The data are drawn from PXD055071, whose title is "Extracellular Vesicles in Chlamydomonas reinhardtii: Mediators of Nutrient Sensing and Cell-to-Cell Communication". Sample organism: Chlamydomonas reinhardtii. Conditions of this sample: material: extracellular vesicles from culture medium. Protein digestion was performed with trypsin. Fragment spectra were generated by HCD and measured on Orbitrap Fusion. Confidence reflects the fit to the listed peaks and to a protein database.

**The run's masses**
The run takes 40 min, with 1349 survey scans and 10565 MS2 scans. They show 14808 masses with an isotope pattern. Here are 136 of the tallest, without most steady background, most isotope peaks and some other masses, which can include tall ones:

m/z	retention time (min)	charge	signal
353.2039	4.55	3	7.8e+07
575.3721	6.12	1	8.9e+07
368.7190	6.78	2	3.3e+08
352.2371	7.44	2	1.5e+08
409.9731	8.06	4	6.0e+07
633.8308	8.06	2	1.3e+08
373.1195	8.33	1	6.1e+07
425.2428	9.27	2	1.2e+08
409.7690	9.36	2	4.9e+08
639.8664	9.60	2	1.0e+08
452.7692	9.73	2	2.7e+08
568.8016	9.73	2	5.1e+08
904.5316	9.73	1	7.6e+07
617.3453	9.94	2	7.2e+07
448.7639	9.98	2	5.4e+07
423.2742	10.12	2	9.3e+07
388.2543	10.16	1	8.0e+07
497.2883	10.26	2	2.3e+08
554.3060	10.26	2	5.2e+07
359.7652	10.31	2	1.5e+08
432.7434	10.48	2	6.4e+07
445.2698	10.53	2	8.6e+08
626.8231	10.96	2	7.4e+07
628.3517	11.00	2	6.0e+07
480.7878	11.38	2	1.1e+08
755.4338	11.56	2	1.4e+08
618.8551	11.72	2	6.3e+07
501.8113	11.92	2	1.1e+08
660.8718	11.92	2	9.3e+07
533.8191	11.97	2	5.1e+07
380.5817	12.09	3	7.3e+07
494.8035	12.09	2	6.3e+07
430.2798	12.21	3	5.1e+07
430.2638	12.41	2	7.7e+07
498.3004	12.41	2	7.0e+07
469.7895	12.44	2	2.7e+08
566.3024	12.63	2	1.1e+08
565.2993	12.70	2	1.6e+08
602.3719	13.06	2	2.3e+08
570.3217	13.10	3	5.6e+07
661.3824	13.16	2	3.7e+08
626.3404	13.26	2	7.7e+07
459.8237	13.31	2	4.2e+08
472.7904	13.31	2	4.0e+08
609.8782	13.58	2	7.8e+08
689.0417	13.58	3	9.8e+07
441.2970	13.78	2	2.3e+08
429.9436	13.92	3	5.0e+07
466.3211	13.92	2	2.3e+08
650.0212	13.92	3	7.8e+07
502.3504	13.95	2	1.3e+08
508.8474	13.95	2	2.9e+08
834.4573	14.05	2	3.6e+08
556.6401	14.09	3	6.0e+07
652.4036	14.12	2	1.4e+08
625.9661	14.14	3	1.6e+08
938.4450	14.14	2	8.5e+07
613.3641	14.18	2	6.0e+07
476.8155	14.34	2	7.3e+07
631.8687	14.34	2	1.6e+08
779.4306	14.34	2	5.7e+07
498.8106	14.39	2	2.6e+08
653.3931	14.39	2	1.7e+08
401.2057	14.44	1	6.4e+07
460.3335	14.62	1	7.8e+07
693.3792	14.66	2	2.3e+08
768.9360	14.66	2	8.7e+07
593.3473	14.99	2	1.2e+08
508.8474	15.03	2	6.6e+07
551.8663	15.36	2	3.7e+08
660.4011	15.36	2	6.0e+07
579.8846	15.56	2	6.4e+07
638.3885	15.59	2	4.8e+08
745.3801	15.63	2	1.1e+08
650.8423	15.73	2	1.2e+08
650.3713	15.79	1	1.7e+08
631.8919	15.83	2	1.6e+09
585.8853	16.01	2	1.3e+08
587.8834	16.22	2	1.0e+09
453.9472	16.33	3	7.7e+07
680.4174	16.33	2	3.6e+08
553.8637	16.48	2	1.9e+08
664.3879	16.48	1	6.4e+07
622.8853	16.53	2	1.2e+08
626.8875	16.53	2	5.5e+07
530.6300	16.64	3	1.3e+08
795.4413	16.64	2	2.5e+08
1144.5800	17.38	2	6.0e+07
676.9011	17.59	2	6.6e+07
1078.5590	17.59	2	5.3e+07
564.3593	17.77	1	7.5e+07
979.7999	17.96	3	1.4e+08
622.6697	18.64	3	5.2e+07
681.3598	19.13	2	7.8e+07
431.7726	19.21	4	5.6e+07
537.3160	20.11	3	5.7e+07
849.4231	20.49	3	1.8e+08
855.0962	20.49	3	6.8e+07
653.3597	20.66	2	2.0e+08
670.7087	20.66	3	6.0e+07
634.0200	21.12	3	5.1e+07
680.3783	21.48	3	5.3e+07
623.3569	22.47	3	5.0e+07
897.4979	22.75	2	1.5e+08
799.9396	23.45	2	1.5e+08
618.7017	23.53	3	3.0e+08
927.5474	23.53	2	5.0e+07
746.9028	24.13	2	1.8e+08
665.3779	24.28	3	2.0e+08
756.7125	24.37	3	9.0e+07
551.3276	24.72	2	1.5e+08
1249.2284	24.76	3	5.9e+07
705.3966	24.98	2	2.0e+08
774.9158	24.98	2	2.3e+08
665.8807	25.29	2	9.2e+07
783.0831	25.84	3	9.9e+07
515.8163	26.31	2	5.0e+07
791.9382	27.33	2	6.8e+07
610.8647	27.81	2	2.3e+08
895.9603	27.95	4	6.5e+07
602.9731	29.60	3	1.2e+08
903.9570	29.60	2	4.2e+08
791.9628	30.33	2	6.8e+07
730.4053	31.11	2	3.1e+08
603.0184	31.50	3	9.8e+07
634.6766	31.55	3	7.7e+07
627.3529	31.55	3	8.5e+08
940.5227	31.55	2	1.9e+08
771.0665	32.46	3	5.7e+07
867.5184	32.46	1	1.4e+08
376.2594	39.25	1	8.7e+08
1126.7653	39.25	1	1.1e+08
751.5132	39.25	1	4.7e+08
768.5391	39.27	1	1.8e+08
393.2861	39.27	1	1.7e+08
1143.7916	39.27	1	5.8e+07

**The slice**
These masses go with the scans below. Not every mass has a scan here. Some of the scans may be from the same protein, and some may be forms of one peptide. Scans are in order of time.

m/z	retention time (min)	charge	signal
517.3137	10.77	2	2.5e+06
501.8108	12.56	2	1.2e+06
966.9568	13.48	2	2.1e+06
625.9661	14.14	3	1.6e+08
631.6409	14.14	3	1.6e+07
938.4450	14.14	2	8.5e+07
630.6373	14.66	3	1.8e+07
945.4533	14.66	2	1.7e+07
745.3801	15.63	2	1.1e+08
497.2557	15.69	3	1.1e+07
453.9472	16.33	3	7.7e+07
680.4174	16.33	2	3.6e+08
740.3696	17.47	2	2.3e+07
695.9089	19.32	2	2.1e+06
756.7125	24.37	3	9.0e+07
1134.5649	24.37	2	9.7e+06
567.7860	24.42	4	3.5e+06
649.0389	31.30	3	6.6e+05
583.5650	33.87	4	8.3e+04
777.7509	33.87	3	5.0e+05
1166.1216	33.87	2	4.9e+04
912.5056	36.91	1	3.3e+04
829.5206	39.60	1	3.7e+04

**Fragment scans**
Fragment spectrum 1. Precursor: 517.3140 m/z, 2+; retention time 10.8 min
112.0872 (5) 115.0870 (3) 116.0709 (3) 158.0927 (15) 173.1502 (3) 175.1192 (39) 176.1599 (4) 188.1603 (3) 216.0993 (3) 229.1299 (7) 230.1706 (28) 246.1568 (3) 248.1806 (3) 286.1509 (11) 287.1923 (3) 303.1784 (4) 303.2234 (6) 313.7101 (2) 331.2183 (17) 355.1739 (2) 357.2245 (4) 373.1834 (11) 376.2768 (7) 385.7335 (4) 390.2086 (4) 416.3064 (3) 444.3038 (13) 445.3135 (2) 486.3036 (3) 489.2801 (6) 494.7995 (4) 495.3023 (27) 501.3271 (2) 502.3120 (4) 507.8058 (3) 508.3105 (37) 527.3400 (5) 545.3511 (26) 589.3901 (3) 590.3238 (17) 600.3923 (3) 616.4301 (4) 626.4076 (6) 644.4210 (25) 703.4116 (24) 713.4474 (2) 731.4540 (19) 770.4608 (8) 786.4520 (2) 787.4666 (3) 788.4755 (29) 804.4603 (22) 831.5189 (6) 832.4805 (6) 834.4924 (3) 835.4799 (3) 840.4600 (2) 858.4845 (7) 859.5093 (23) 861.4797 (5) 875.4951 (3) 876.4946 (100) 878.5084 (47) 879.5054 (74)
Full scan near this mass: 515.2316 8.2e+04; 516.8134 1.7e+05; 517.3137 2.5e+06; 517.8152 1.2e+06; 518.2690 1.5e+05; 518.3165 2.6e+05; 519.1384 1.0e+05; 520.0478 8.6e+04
Sequences that fit:
  [TMT6plex]-TITVSGAR - very strong, 99%
Fragment ions:
y1+	175.1192
y2+	246.1568
y3+	303.1784
y4+	390.2086
y5+	489.2801
y6+	590.3238
y7+	703.4116
b1+	331.2183
b2+	444.3038
b3+	545.3511
b4+	644.4210
b5+	731.4540
b6+	788.4755
b7+	859.5093
y1-NH3+	158.0927
y2-NH3+	229.1299
y3-NH3+	286.1509
y4-NH3+	373.1834
b3-H2O+	527.3400
b4-H2O+	626.4076
b5-H2O+	713.4474
b6-H2O+	770.4608
a1+	303.2234
a2+	416.3064
a7+	831.5189
parent-H2O++	508.3105
SGA internal	216.0993
imm R-NH3	112.0872
whole tag	230.1706

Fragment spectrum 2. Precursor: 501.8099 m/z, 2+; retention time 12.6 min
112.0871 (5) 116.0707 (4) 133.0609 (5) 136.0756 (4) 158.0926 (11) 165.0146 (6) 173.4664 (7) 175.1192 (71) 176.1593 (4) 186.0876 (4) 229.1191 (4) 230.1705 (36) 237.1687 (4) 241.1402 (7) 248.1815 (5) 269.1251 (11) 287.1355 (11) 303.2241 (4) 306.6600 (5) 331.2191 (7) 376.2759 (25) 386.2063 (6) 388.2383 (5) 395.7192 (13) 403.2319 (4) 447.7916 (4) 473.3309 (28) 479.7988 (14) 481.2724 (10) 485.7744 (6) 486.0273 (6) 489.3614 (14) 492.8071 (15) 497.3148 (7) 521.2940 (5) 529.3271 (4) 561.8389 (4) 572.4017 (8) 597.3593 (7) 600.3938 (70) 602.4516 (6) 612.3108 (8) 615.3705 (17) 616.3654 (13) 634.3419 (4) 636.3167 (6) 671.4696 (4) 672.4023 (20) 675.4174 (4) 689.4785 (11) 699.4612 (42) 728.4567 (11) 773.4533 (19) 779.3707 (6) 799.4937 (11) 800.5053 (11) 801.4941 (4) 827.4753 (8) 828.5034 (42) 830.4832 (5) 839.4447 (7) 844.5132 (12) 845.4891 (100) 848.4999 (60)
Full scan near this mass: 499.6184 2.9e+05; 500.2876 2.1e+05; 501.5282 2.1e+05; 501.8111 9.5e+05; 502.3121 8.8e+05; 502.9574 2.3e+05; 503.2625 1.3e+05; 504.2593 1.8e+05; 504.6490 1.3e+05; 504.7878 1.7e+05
Sequences that fit:
  [TMT6plex]-TGLVVER - weak, 45%
Fragment ions:
y1+	175.1192
y3+	403.2319
y6+	672.4023
b1+	331.2191
b2+	388.2383
b4+	600.3938
b5+	699.4612
b6+	828.5034
y1-NH3+	158.0926
y2-NH3+	287.1355
y3-NH3+	386.2063
a1+	303.2241
a3+	473.3309
a4+	572.4017
a5+	671.4696
a6+	800.5053
parent-H2O++	492.8071
imm R-NH3	112.0871
whole tag	230.1705

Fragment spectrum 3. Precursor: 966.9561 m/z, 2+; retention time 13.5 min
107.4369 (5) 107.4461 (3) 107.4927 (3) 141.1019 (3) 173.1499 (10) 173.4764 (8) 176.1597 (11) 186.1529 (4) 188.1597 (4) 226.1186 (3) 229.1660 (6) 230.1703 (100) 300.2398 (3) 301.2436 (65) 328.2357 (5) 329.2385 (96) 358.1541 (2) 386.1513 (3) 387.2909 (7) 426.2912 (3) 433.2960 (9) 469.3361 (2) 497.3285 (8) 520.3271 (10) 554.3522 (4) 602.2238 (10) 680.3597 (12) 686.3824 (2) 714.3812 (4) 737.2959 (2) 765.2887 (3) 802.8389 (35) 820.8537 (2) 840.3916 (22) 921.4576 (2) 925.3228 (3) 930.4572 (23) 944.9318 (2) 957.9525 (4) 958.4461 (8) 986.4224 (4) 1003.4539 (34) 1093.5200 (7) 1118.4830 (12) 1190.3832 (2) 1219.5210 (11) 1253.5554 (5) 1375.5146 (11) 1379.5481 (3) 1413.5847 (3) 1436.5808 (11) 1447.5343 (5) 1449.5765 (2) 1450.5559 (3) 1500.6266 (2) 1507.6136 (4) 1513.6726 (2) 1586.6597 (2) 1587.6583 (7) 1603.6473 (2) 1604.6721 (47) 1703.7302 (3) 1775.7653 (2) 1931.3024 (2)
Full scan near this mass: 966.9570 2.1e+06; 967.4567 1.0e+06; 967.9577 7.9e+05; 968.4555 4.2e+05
Sequences that fit: no peptide assigned

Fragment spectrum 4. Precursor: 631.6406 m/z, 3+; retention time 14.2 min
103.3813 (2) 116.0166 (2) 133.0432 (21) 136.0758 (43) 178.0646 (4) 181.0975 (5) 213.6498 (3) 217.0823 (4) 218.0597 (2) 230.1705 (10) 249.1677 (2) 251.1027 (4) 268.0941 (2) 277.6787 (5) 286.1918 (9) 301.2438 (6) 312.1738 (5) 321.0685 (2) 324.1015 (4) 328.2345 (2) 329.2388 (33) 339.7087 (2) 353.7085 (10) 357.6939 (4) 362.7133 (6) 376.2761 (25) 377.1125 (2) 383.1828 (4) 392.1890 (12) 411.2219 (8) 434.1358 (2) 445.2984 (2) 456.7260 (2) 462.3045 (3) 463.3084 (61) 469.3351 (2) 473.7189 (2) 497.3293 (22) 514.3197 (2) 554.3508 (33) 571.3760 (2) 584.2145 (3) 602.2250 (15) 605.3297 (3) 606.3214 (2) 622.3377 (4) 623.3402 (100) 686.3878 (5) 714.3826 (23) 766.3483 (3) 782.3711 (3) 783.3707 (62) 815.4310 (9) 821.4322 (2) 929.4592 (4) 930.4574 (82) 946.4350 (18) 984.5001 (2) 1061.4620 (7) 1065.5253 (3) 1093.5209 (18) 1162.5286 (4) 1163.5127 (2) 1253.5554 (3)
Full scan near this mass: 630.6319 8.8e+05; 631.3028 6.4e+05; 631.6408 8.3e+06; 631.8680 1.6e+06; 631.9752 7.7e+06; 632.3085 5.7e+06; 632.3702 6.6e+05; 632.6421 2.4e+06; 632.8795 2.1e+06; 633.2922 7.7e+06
Sequences that fit:
  [TMT6plex]-VPAGC[Carbamidomethyl]TDYC[Carbamidomethyl]C[Carbamidomethyl]TK[TMT6plex] with an M+3 precursor - very strong, 99%
Fragment ions:
y1+	376.2761
b1+	329.2388
b3+	497.3293
b4+	554.3508
b5+	714.3826
b6+	815.4310
b7+	930.4574
b8+	1093.5209
b9+	1253.5554
a1+	301.2438
a3+	469.3351
a5+	686.3878
a8+	1065.5253
C[Carbamidomethyl]TD internal	377.1125
GC[Carbamidomethyl]TD internal	434.1358
PAGC[Carbamidomethyl]TD internal	602.2250
imm C(cam)	133.0432
imm Y	136.0758
whole tag	230.1705

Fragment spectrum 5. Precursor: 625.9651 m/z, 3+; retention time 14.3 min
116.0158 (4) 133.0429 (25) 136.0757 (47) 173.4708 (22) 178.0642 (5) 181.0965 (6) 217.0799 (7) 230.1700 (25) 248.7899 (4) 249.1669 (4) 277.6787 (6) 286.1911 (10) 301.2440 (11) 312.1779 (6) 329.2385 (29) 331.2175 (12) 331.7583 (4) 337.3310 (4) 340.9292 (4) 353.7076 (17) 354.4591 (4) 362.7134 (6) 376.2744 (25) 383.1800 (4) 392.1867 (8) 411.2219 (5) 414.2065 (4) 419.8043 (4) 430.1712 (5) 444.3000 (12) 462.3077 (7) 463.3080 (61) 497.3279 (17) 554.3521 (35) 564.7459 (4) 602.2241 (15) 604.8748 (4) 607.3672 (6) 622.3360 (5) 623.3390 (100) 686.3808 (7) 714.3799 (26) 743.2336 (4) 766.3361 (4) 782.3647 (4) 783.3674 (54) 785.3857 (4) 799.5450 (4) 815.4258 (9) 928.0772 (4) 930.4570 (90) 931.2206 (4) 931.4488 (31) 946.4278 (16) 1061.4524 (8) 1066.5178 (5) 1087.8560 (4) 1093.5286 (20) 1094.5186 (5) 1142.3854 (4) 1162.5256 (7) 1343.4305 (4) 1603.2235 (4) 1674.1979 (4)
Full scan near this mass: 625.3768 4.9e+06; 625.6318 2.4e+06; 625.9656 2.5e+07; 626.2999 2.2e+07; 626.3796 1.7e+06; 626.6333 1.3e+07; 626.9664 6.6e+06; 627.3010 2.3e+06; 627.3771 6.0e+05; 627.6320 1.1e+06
Sequences that fit:
  [TMT6plex]-VPAGC[Carbamidomethyl]TDYC[Carbamidomethyl]C[Carbamidomethyl]SK[TMT6plex] - very strong, 99%
Fragment ions:
y1+	376.2744
y2+	463.3080
y3+	623.3390
y3++	312.1779
y4+	783.3674
y4++	392.1867
y5+	946.4278
y6+	1061.4524
y7+	1162.5256
b1+	329.2385
b3+	497.3279
b4+	554.3521
b5+	714.3799
b6+	815.4258
b7+	930.4570
b8+	1093.5286
y4-NH3+	766.3361
y4-H2O++	383.1800
a1+	301.2440
a5+	686.3808
TD internal	217.0799
PAGC[Carbamidomethyl]TD internal	602.2241
imm C(cam)	133.0429
imm Y	136.0757
whole tag	230.1700

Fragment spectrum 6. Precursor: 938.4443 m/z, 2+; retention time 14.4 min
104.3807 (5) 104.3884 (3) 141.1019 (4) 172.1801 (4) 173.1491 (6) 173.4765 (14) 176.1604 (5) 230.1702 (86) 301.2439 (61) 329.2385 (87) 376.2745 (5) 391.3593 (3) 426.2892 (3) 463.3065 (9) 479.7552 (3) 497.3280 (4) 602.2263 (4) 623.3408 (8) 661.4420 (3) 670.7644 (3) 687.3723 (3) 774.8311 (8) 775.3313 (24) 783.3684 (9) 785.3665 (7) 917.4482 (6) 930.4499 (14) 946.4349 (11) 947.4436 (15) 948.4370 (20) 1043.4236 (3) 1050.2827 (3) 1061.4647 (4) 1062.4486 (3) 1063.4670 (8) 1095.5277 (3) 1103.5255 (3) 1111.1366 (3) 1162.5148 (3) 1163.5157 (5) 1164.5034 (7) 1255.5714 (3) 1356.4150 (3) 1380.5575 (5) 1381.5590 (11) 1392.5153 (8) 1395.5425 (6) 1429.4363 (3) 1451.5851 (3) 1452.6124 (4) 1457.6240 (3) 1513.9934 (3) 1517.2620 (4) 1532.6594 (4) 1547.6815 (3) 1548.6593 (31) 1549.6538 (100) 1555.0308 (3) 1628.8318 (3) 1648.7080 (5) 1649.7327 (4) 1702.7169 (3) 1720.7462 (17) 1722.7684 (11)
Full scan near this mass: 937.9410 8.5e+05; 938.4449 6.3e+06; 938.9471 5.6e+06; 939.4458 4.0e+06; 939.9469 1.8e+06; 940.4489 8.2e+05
The same neutral mass as scan 5, in a different charge state and at about the same time. Shared peaks include that scan's b7+, y1+, y2+, y3+, y4+, y5+, y6+ and y7+.
Sequences that fit:
  [TMT6plex]-VPAGC[Carbamidomethyl]TDYC[Carbamidomethyl]C[Carbamidomethyl]SK[TMT6plex] - very strong, 99%
Fragment ions:
y1+	376.2745
y2+	463.3065
y3+	623.3408
y4+	783.3684
y5+	946.4349
y6+	1061.4647
y7+	1162.5148
b1+	329.2385
b2+	426.2892
b3+	497.3280
b7+	930.4499
b10-H2O+	1395.5425
a1+	301.2439
PAGC[Carbamidomethyl]TD internal	602.2263
whole tag	230.1702

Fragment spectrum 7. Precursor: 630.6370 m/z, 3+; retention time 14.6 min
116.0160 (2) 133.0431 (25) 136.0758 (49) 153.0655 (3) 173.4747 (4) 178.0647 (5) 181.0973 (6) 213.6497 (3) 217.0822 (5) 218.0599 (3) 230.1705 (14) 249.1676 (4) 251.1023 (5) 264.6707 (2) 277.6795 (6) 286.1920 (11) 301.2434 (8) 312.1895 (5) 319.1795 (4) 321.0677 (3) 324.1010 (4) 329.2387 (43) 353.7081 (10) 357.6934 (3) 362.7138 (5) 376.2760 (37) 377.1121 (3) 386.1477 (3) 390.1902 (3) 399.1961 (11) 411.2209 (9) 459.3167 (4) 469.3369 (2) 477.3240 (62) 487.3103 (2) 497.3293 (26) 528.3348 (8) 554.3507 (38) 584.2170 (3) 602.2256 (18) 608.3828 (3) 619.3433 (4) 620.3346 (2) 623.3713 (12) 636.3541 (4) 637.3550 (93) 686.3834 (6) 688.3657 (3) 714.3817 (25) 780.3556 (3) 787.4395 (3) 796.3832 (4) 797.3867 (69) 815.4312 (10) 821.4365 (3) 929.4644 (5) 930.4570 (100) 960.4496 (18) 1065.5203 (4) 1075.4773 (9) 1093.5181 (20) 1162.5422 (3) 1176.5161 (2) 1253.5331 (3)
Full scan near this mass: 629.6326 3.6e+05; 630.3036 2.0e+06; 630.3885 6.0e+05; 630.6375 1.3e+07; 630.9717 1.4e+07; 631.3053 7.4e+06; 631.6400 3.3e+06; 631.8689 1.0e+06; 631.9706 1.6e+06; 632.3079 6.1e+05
Sequences that fit:
  [TMT6plex]-VPAGC[Carbamidomethyl]TDYC[Carbamidomethyl]C[Carbamidomethyl]TK[TMT6plex] - very strong, 99%
Fragment ions:
y1+	376.2760
y2+	477.3240
y3+	637.3550
y3++	319.1795
y4+	797.3867
y4++	399.1961
y5+	960.4496
y6+	1075.4773
y7+	1176.5161
b1+	329.2387
b3+	497.3293
b4+	554.3507
b5+	714.3817
b6+	815.4312
b7+	930.4570
b8+	1093.5181
y2-H2O+	459.3167
y3-H2O+	619.3433
y3-NH3+	620.3346
y4-NH3+	780.3556
y4-H2O++	390.1902
a1+	301.2434
a3+	469.3369
a5+	686.3834
a6+	787.4395
a8+	1065.5203
TD internal	217.0822
GC[Carbamidomethyl] internal	218.0599
C[Carbamidomethyl]C[Carbamidomethyl] internal	321.0677
YC[Carbamidomethyl] internal	324.1010
C[Carbamidomethyl]TD internal	377.1121
PAGC[Carbamidomethyl] internal	386.1477
PAGC[Carbamidomethyl]TD internal	602.2256
imm C(cam)	133.0431
imm Y	136.0758
whole tag	230.1705

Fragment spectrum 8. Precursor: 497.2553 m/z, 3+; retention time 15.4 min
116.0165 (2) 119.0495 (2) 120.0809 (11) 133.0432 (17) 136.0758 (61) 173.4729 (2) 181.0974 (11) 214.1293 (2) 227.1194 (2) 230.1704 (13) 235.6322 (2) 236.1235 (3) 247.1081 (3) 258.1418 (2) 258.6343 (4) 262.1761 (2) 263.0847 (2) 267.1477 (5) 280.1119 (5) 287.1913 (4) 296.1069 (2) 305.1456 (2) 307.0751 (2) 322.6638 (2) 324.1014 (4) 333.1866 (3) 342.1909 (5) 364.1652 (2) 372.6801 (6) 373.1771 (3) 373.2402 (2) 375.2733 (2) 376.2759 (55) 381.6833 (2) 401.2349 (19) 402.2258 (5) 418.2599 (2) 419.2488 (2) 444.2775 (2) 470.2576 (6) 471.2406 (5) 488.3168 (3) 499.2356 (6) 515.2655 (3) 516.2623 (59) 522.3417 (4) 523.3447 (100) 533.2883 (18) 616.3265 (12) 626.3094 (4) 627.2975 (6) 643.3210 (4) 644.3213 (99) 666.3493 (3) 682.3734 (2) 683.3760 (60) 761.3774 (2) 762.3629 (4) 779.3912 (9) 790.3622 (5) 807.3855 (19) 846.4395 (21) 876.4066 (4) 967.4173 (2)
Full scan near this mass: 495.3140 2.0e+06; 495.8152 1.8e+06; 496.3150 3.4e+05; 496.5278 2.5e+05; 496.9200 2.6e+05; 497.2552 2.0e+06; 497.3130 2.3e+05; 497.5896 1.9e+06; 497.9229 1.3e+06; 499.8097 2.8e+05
Sequences that fit:
  [TMT6plex]-GNN[Deamidated]QYC[Carbamidomethyl]FK[TMT6plex] - strong, 90%
  [TMT6plex]-GN[Deamidated]NQYC[Carbamidomethyl]FK[TMT6plex] - very weak, 10%
Positional isomers that this scan does not fully resolve.
Fragment ions (best match):
y1+	376.2759
y2+	523.3447
y2++	262.1761
y3+	683.3760
y3++	342.1909
y4+	846.4395
b1+	287.1913
b2+	401.2349
b3+	516.2623
b4+	644.3213
b5+	807.3855
b6+	967.4173
y3-NH3+	666.3493
b3-NH3+	499.2356
b4-H2O+	626.3094
b4-NH3+	627.2975
b5-NH3+	790.3622
a2+	373.2402
a4+	616.3265
a5+	779.3912
YC[Carbamidomethyl]-CO internal	296.1069
YC[Carbamidomethyl] internal	324.1014
imm F	120.0809
imm C(cam)	133.0432
imm Y	136.0758
whole tag	230.1704

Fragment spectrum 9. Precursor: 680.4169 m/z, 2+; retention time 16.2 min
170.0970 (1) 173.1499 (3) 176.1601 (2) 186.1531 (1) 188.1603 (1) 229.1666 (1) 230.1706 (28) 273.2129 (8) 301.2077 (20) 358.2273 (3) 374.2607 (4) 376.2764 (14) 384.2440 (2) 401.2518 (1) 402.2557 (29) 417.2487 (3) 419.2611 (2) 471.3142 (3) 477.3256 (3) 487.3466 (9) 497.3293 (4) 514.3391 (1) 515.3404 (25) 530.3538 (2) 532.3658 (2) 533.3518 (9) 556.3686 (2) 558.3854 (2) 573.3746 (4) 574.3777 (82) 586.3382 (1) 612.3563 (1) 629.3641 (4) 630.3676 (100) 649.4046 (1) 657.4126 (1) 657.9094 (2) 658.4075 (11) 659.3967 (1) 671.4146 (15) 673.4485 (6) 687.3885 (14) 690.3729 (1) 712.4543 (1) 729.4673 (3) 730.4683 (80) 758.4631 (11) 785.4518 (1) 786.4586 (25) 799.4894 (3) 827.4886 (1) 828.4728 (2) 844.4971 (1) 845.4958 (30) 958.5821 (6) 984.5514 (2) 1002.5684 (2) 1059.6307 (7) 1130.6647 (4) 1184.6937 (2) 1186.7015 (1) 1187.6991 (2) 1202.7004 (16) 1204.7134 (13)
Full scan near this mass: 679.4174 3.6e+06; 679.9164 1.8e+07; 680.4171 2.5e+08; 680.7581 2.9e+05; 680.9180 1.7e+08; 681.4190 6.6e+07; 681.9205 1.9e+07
Sequences that fit:
  [TMT6plex]-ATIN[Deamidated]GVPTK[TMT6plex] - very strong, 99%
Fragment ions:
y1+	376.2764
y2+	477.3256
y3+	574.3777
y4+	673.4485
y5+	730.4683
y6+	845.4958
y7+	958.5821
y8+	1059.6307
b1+	301.2077
b2+	402.2557
b3+	515.3404
b4+	630.3676
b5+	687.3885
b6+	786.4586
b8+	984.5514
y3-H2O+	556.3686
y5-H2O+	712.4543
y6-H2O+	827.4886
y6-NH3+	828.4728
b2-H2O+	384.2440
b3-H2O+	497.3293
b4-H2O+	612.3563
a1+	273.2129
a2+	374.2607
a3+	487.3466
a5+	659.3967
a6+	758.4631
parent-H2O++	671.4146
whole tag	230.1706

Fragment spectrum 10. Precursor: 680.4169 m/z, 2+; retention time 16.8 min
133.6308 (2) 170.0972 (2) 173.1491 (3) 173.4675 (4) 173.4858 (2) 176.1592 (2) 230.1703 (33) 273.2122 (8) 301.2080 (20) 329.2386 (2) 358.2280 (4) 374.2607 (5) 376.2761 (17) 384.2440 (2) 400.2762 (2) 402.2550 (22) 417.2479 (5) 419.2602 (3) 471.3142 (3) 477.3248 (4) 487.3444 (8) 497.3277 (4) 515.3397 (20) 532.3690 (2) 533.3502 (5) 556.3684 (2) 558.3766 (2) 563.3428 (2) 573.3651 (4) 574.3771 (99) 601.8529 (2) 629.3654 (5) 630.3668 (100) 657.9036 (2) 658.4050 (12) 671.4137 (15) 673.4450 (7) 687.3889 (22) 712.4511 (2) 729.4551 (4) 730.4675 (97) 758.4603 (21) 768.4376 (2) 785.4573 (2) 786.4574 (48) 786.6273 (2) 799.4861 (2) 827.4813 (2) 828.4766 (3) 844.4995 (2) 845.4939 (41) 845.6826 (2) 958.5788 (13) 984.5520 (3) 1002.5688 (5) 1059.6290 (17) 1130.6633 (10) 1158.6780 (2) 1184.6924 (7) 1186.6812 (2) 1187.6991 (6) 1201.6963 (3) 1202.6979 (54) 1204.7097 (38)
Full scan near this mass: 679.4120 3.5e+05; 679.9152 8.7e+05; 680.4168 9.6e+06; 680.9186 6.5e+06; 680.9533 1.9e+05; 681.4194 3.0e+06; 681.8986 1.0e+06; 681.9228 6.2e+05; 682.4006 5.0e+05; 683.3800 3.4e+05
The same precursor as scan 9. Shared peaks include scan 9's y1+, y2+, y3+, y4+, y5+, y6+, y7+ and y8+.
Sequences that fit:
  [TMT6plex]-ATIN[Deamidated]GVPTK[TMT6plex] - very strong, 99%
Fragment ions:
y1+	376.2761
y2+	477.3248
y3+	574.3771
y4+	673.4450
y5+	730.4675
y6+	845.4939
y7+	958.5788
y8+	1059.6290
b1+	301.2080
b2+	402.2550
b3+	515.3397
b4+	630.3668
b5+	687.3889
b6+	786.4574
b8+	984.5520
y3-H2O+	556.3684
y5-H2O+	712.4511
y6-H2O+	827.4813
b2-H2O+	384.2440
b3-H2O+	497.3277
a1+	273.2122
a2+	374.2607
a3+	487.3444
a6+	758.4603
parent-H2O++	671.4137
whole tag	230.1703

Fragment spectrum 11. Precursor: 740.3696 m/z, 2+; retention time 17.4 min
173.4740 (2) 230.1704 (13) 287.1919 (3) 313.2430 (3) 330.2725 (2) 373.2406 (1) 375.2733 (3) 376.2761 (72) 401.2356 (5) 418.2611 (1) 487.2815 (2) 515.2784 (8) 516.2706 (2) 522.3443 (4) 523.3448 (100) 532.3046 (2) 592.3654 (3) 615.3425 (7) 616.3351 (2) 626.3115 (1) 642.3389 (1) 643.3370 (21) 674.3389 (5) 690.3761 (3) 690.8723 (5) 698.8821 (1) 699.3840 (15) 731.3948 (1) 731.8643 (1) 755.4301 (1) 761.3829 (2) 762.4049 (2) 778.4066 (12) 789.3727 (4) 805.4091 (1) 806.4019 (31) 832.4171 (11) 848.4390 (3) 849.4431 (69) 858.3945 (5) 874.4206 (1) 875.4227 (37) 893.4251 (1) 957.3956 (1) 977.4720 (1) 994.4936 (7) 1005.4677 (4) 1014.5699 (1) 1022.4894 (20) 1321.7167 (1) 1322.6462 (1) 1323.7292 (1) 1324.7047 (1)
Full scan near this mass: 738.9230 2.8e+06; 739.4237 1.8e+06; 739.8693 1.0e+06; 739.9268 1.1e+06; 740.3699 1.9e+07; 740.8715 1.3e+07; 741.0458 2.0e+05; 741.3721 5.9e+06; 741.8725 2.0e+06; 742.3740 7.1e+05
Against scan 8, this peptide measures about 10.02 Da lighter. Recurring here: scan 8's b1+, b2+, y1+ and y2+. Moved by the same mass: that scan's b6+ to 957.3956.
Sequences that fit:
  [TMT6plex]-GNNQYC[Trioxidation]FK[TMT6plex] - strong, 90%
Fragment ions:
y1+	376.2761
y2+	523.3448
y3+	674.3389
b1+	287.1919
b2+	401.2356
b3+	515.2784
b4+	643.3370
b5+	806.4019
b6+	957.3956
b4-NH3+	626.3115
b5-NH3+	789.3727
a2+	373.2406
a3+	487.2815
a4+	615.3425
a5+	778.4066
whole tag	230.1704

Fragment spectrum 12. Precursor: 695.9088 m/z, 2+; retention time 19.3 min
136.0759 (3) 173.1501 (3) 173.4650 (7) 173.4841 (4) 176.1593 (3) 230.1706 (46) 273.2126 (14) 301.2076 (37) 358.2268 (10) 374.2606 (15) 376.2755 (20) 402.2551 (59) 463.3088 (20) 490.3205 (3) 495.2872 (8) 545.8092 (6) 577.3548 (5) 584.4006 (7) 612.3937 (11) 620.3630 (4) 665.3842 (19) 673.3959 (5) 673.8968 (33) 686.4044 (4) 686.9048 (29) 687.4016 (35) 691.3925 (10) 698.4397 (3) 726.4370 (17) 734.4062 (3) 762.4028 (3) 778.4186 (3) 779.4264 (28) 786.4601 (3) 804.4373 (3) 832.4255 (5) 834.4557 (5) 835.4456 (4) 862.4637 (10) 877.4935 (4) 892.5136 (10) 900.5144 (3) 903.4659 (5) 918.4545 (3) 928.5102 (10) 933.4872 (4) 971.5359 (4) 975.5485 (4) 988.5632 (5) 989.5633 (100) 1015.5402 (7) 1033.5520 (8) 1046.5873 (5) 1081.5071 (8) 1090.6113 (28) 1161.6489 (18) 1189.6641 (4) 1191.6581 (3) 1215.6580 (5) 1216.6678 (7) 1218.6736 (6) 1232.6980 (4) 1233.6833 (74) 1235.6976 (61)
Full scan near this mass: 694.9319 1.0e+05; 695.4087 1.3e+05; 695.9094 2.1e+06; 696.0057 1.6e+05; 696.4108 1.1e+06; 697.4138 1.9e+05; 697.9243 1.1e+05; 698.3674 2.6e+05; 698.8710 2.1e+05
Sequences that fit:
  [TMT6plex]-ATPLNW[Oxidation]SK[TMT6plex] - strong, 90%
Fragment ions:
y1+	376.2755
y2+	463.3088
y3+	665.3842
y4+	779.4264
y5+	892.5136
y6+	989.5633
y6++	495.2872
y7+	1090.6113
y7++	545.8092
b1+	301.2076
b2+	402.2551
b4+	612.3937
b5+	726.4370
b6+	928.5102
b7+	1015.5402
y4-NH3+	762.4028
a1+	273.2126
a2+	374.2606
a4+	584.4006
a5+	698.4397
a6+	900.5144
parent-H2O++	686.9048
parent-NH3++	687.4016
whole tag	230.1706

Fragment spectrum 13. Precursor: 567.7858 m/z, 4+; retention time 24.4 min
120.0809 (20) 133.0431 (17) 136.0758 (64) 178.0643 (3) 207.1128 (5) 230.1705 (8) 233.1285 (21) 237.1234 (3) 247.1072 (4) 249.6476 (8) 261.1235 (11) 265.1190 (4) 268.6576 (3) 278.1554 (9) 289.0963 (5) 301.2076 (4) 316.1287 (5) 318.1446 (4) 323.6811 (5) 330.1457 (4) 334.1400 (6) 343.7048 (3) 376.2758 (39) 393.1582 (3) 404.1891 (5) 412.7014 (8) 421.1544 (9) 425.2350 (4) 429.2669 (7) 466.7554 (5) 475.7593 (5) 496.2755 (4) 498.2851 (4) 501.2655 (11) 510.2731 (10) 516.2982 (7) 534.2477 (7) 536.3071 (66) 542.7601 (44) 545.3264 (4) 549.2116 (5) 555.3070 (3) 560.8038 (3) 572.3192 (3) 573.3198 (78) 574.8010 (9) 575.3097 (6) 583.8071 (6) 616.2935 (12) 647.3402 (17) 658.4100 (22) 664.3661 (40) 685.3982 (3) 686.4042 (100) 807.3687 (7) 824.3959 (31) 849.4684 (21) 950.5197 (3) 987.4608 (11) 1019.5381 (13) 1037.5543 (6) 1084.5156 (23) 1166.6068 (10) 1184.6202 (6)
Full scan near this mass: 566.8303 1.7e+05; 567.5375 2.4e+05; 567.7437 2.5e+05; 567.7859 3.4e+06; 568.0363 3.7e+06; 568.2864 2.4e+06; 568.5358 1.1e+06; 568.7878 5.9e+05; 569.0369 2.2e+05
Sequences that fit:
  [TMT6plex]-AQSGLYTSFPYC[Carbamidomethyl]QC[Carbamidomethyl]K[TMT6plex] - very strong, 99%
Fragment ions:
y1+	376.2758
y2+	536.3071
y2++	268.6576
y3+	664.3661
y4+	824.3959
y4++	412.7014
y5+	987.4608
y6+	1084.5156
y6++	542.7601
y7++	616.2935
b1+	301.2076
b2+	429.2669
b3+	516.2982
b4+	573.3198
b5+	686.4042
b6+	849.4684
b7+	950.5197
b8+	1037.5543
b9+	1184.6202
y3-NH3+	647.3402
y4-NH3+	807.3687
y4-NH3++	404.1891
y6-NH3++	534.2477
b3-H2O+	498.2851
b4-H2O+	555.3070
b8-H2O+	1019.5381
b9-H2O+	1166.6068
a4+	545.3264
a5+	658.4100
PY-CO internal	233.1285
YT-CO internal	237.1234
YT-H2O internal	247.1072
PY internal	261.1235
YT internal	265.1190
C[Carbamidomethyl]Q internal	289.0963
PYC[Carbamidomethyl] internal	421.1544
PYC[Carbamidomethyl]Q internal	549.2116
imm F	120.0809
imm C(cam)	133.0431
imm Y	136.0758
whole tag	230.1705

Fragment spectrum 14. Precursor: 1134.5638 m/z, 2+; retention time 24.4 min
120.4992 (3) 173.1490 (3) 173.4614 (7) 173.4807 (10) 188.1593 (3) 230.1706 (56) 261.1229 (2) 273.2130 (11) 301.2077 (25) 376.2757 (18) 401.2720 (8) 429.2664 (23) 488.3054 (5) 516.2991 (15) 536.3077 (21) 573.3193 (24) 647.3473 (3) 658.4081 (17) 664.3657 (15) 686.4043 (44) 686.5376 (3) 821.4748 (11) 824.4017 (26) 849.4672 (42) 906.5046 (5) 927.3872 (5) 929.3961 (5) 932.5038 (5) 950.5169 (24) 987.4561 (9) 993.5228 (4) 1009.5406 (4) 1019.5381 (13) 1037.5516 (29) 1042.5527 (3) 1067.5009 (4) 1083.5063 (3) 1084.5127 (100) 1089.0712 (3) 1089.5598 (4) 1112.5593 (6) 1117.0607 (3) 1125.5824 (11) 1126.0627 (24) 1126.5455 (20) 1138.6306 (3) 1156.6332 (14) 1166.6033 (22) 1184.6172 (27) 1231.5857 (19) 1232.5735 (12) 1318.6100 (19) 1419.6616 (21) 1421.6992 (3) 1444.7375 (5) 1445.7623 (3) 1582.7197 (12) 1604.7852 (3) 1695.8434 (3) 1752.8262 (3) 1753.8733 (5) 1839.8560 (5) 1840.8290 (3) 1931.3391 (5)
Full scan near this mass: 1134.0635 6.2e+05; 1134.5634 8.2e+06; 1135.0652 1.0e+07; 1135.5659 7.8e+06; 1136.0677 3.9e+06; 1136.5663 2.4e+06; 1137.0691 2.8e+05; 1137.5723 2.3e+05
The same neutral mass as scan 13, in a different charge state and at about the same time. The peaks in common include scan 13's b8+, b9+, y1+, y2+, y3+, y4+, y5+ and y6+.
Sequences that fit:
  [TMT6plex]-AQSGLYTSFPYC[Carbamidomethyl]QC[Carbamidomethyl]K[TMT6plex] - very strong, 99%
Fragment ions:
y1+	376.2757
y2+	536.3077
y3+	664.3657
y4+	824.4017
y5+	987.4561
y6+	1084.5127
y7+	1231.5857
y8+	1318.6100
y9+	1419.6616
y10+	1582.7197
y12+	1752.8262
y13+	1839.8560
b1+	301.2077
b2+	429.2664
b3+	516.2991
b4+	573.3193
b5+	686.4043
b6+	849.4672
b7+	950.5169
b8+	1037.5516
b9+	1184.6172
b11+	1444.7375
b7-H2O+	932.5038
b8-H2O+	1019.5381
b9-H2O+	1166.6033
a1+	273.2130
a2+	401.2720
a3+	488.3054
a5+	658.4081
a6+	821.4748
PY internal	261.1229
whole tag	230.1706

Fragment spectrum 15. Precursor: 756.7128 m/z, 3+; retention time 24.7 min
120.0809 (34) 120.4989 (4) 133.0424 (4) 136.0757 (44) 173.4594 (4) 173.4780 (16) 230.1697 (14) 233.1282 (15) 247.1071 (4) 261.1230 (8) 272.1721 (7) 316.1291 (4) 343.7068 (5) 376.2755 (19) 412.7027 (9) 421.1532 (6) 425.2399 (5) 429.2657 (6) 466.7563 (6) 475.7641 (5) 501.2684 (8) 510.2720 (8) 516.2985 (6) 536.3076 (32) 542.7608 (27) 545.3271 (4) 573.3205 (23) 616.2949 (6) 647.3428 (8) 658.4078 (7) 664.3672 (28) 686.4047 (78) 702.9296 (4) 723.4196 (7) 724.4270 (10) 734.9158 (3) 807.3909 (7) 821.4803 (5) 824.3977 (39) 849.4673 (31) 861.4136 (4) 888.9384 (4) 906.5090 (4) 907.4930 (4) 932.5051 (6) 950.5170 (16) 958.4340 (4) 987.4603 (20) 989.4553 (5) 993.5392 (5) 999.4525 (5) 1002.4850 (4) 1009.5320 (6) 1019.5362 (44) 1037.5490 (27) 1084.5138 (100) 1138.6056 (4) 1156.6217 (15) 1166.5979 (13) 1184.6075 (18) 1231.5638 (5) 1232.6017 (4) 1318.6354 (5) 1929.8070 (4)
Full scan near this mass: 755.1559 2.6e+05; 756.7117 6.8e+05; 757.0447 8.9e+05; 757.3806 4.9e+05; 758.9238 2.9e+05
The same neutral mass as scan 13, at another charge and at about the same time. Recurring here: scan 13's y2+, y3+, y4+, y4++, y5+, y6+, y6++ and y7++.
Sequences that fit:
  [TMT6plex]-AQSGLYTSFPYC[Carbamidomethyl]QC[Carbamidomethyl]K[TMT6plex] - very strong, 99%
Fragment ions:
y1+	376.2755
y2+	536.3076
y3+	664.3672
y4+	824.3977
y4++	412.7027
y5+	987.4603
y6+	1084.5138
y6++	542.7608
y7++	616.2949
b2+	429.2657
b3+	516.2985
b4+	573.3205
b5+	686.4047
b6+	849.4673
b7+	950.5170
b8+	1037.5490
b9+	1184.6075
y3-NH3+	647.3428
b7-H2O+	932.5051
b8-H2O+	1019.5362
b9-H2O+	1166.5979
a4+	545.3271
a5+	658.4078
a9+	1156.6217
PY-CO internal	233.1282
PY internal	261.1230
PYC[Carbamidomethyl] internal	421.1532
imm F	120.0809
imm C(cam)	133.0424
imm Y	136.0757
whole tag	230.1697

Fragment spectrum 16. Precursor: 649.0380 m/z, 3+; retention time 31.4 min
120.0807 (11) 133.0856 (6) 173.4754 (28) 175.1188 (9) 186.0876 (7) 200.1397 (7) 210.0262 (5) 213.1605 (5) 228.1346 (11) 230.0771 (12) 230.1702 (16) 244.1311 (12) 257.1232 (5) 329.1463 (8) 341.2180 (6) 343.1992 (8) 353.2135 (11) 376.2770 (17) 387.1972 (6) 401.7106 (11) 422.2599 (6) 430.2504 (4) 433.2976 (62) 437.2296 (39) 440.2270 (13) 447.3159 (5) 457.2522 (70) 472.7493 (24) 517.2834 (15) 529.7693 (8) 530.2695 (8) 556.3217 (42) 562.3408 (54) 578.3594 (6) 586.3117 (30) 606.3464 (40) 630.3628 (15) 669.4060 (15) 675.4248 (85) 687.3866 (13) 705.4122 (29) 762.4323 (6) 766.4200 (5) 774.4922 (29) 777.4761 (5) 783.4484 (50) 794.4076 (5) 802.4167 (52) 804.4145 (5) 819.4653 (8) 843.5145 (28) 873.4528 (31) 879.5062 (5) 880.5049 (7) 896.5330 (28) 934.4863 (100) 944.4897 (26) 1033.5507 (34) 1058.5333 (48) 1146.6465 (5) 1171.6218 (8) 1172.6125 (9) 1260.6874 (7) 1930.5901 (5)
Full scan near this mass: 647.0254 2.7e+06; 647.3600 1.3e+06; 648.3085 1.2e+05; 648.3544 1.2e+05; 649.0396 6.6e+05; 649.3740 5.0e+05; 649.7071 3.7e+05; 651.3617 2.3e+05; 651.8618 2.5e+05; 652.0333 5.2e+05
Sequences that fit:
  [TMT6plex]-AESLGDAANLVLEGK[TMT6plex] - very strong, 99%
Fragment ions:
y1+	376.2770
y2+	433.2976
y3+	562.3408
y4+	675.4248
y5+	774.4922
b2+	430.2504
b3+	517.2834
b4+	630.3628
b5+	687.3866
b6+	802.4167
b7+	873.4528
b8+	944.4897
b9+	1058.5333
b10+	1171.6218
AAN internal	257.1232
whole tag	230.1702

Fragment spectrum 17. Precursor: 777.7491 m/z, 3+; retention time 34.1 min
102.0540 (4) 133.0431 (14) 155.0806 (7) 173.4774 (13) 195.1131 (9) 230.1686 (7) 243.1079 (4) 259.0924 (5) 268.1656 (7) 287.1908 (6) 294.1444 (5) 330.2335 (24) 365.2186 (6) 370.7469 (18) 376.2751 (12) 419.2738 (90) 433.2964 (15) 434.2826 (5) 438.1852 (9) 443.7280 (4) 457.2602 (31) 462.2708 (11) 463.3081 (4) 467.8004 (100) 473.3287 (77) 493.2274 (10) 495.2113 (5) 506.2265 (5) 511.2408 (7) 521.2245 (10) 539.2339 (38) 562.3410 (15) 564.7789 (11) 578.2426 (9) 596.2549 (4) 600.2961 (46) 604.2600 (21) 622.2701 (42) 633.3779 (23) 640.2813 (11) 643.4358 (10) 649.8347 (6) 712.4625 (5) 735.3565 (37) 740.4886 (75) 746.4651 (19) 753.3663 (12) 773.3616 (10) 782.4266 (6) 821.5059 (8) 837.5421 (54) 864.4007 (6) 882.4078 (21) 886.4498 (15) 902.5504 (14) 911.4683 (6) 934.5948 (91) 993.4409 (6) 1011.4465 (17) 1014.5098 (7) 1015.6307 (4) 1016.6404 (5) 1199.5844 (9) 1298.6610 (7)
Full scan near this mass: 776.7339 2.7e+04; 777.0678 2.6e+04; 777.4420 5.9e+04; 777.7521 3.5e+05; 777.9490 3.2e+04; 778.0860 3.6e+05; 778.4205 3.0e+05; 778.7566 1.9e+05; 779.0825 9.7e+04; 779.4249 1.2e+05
Sequences that fit:
  [TMT6plex]-GC[Trioxidation]TTLEELC[Carbamidomethyl]IPPPGLPK[TMT6plex] - strong, 90%
Fragment ions:
y1+	376.2751
y2+	473.3287
y4+	643.4358
y5+	740.4886
y5++	370.7469
y6+	837.5421
y6++	419.2738
y7+	934.5948
y7++	467.8004
b1+	287.1908
b2+	438.1852
b3+	539.2339
b4+	640.2813
b5+	753.3663
b6+	882.4078
b7+	1011.4465
y16-NH3++	1014.5098
b3-H2O+	521.2245
b4-H2O+	622.2701
b5-H2O+	735.3565
b6-H2O+	864.4007
b7-H2O+	993.4409
a3+	511.2408
PG internal	155.0806
PP internal	195.1131
EE internal	259.0924
PGL internal	268.1656
PPGL internal	365.2186
PPPGL internal	462.2708
imm E	102.0540
imm C(cam)	133.0431
whole tag	230.1686

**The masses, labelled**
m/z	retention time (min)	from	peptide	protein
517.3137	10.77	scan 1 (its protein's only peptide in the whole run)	[TMT6plex]-TITVSGAR	K Homology domain-containing protein (A8J3F8) (rests on one peptide)
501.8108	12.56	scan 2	[TMT6plex]-TGLVVER (only a guess)	Protein ENHANCED DISEASE RESISTANCE 2 C-terminal domain-containing protein (A0A2K3CS36), if the peptide is right
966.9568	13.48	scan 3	unlabelled	-
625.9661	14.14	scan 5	[TMT6plex]-VPAGC[Carbamidomethyl]TDYC[Carbamidomethyl]C[Carbamidomethyl]SK[TMT6plex]	Pherophorin-C2 protein (Q3HTK5)
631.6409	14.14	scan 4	[TMT6plex]-VPAGC[Carbamidomethyl]TDYC[Carbamidomethyl]C[Carbamidomethyl]TK[TMT6plex] with an M+3 precursor	a variant or close relative of Pherophorin-C2 protein (Q3HTK5)
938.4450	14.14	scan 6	[TMT6plex]-VPAGC[Carbamidomethyl]TDYC[Carbamidomethyl]C[Carbamidomethyl]SK[TMT6plex]	Pherophorin-C2 protein (Q3HTK5)
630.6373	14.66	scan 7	[TMT6plex]-VPAGC[Carbamidomethyl]TDYC[Carbamidomethyl]C[Carbamidomethyl]TK[TMT6plex]	a variant or close relative of Pherophorin-C2 protein (Q3HTK5)
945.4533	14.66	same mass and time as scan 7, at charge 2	[TMT6plex]-VPAGC[Carbamidomethyl]TDYC[Carbamidomethyl]C[Carbamidomethyl]TK[TMT6plex]	a variant or close relative of Pherophorin-C2 protein (Q3HTK5)
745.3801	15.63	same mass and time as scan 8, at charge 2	[TMT6plex]-GNN[Deamidated]QYC[Carbamidomethyl]FK[TMT6plex] (site uncertain)	Pherophorin-C2 protein (Q3HTK5)
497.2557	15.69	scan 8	[TMT6plex]-GNN[Deamidated]QYC[Carbamidomethyl]FK[TMT6plex] (site uncertain)	Pherophorin-C2 protein (Q3HTK5)
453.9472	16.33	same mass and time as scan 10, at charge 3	[TMT6plex]-ATIN[Deamidated]GVPTK[TMT6plex]	Pherophorin-C2 protein (Q3HTK5)
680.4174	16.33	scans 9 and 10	[TMT6plex]-ATIN[Deamidated]GVPTK[TMT6plex]	Pherophorin-C2 protein (Q3HTK5)
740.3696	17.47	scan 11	[TMT6plex]-GNNQYC[Trioxidation]FK[TMT6plex]	Pherophorin-C2 protein (Q3HTK5)
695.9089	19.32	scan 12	[TMT6plex]-ATPLNW[Oxidation]SK[TMT6plex]	Pherophorin-C2 protein (Q3HTK5)
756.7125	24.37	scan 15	[TMT6plex]-AQSGLYTSFPYC[Carbamidomethyl]QC[Carbamidomethyl]K[TMT6plex]	Pherophorin-C2 protein (Q3HTK5)
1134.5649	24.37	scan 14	[TMT6plex]-AQSGLYTSFPYC[Carbamidomethyl]QC[Carbamidomethyl]K[TMT6plex]	Pherophorin-C2 protein (Q3HTK5)
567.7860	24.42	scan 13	[TMT6plex]-AQSGLYTSFPYC[Carbamidomethyl]QC[Carbamidomethyl]K[TMT6plex]	Pherophorin-C2 protein (Q3HTK5)
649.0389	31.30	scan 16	[TMT6plex]-AESLGDAANLVLEGK[TMT6plex]	Protein ENHANCED DISEASE RESISTANCE 2 C-terminal domain-containing protein (A0A2K3CS36)
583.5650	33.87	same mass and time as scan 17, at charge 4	[TMT6plex]-GC[Trioxidation]TTLEELC[Carbamidomethyl]IPPPGLPK[TMT6plex]	Pherophorin-C2 protein (Q3HTK5)
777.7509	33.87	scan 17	[TMT6plex]-GC[Trioxidation]TTLEELC[Carbamidomethyl]IPPPGLPK[TMT6plex]	Pherophorin-C2 protein (Q3HTK5)
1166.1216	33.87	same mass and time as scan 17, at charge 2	[TMT6plex]-GC[Trioxidation]TTLEELC[Carbamidomethyl]IPPPGLPK[TMT6plex]	Pherophorin-C2 protein (Q3HTK5)
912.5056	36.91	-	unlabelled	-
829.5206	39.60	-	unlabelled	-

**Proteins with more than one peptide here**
- Scans 4, 5, 6, 7, 8, 9, 10, 11, 12, 13, 14, 15 and 17: 7 peptides of Pherophorin-C2 protein (Q3HTK5) or of its close relatives.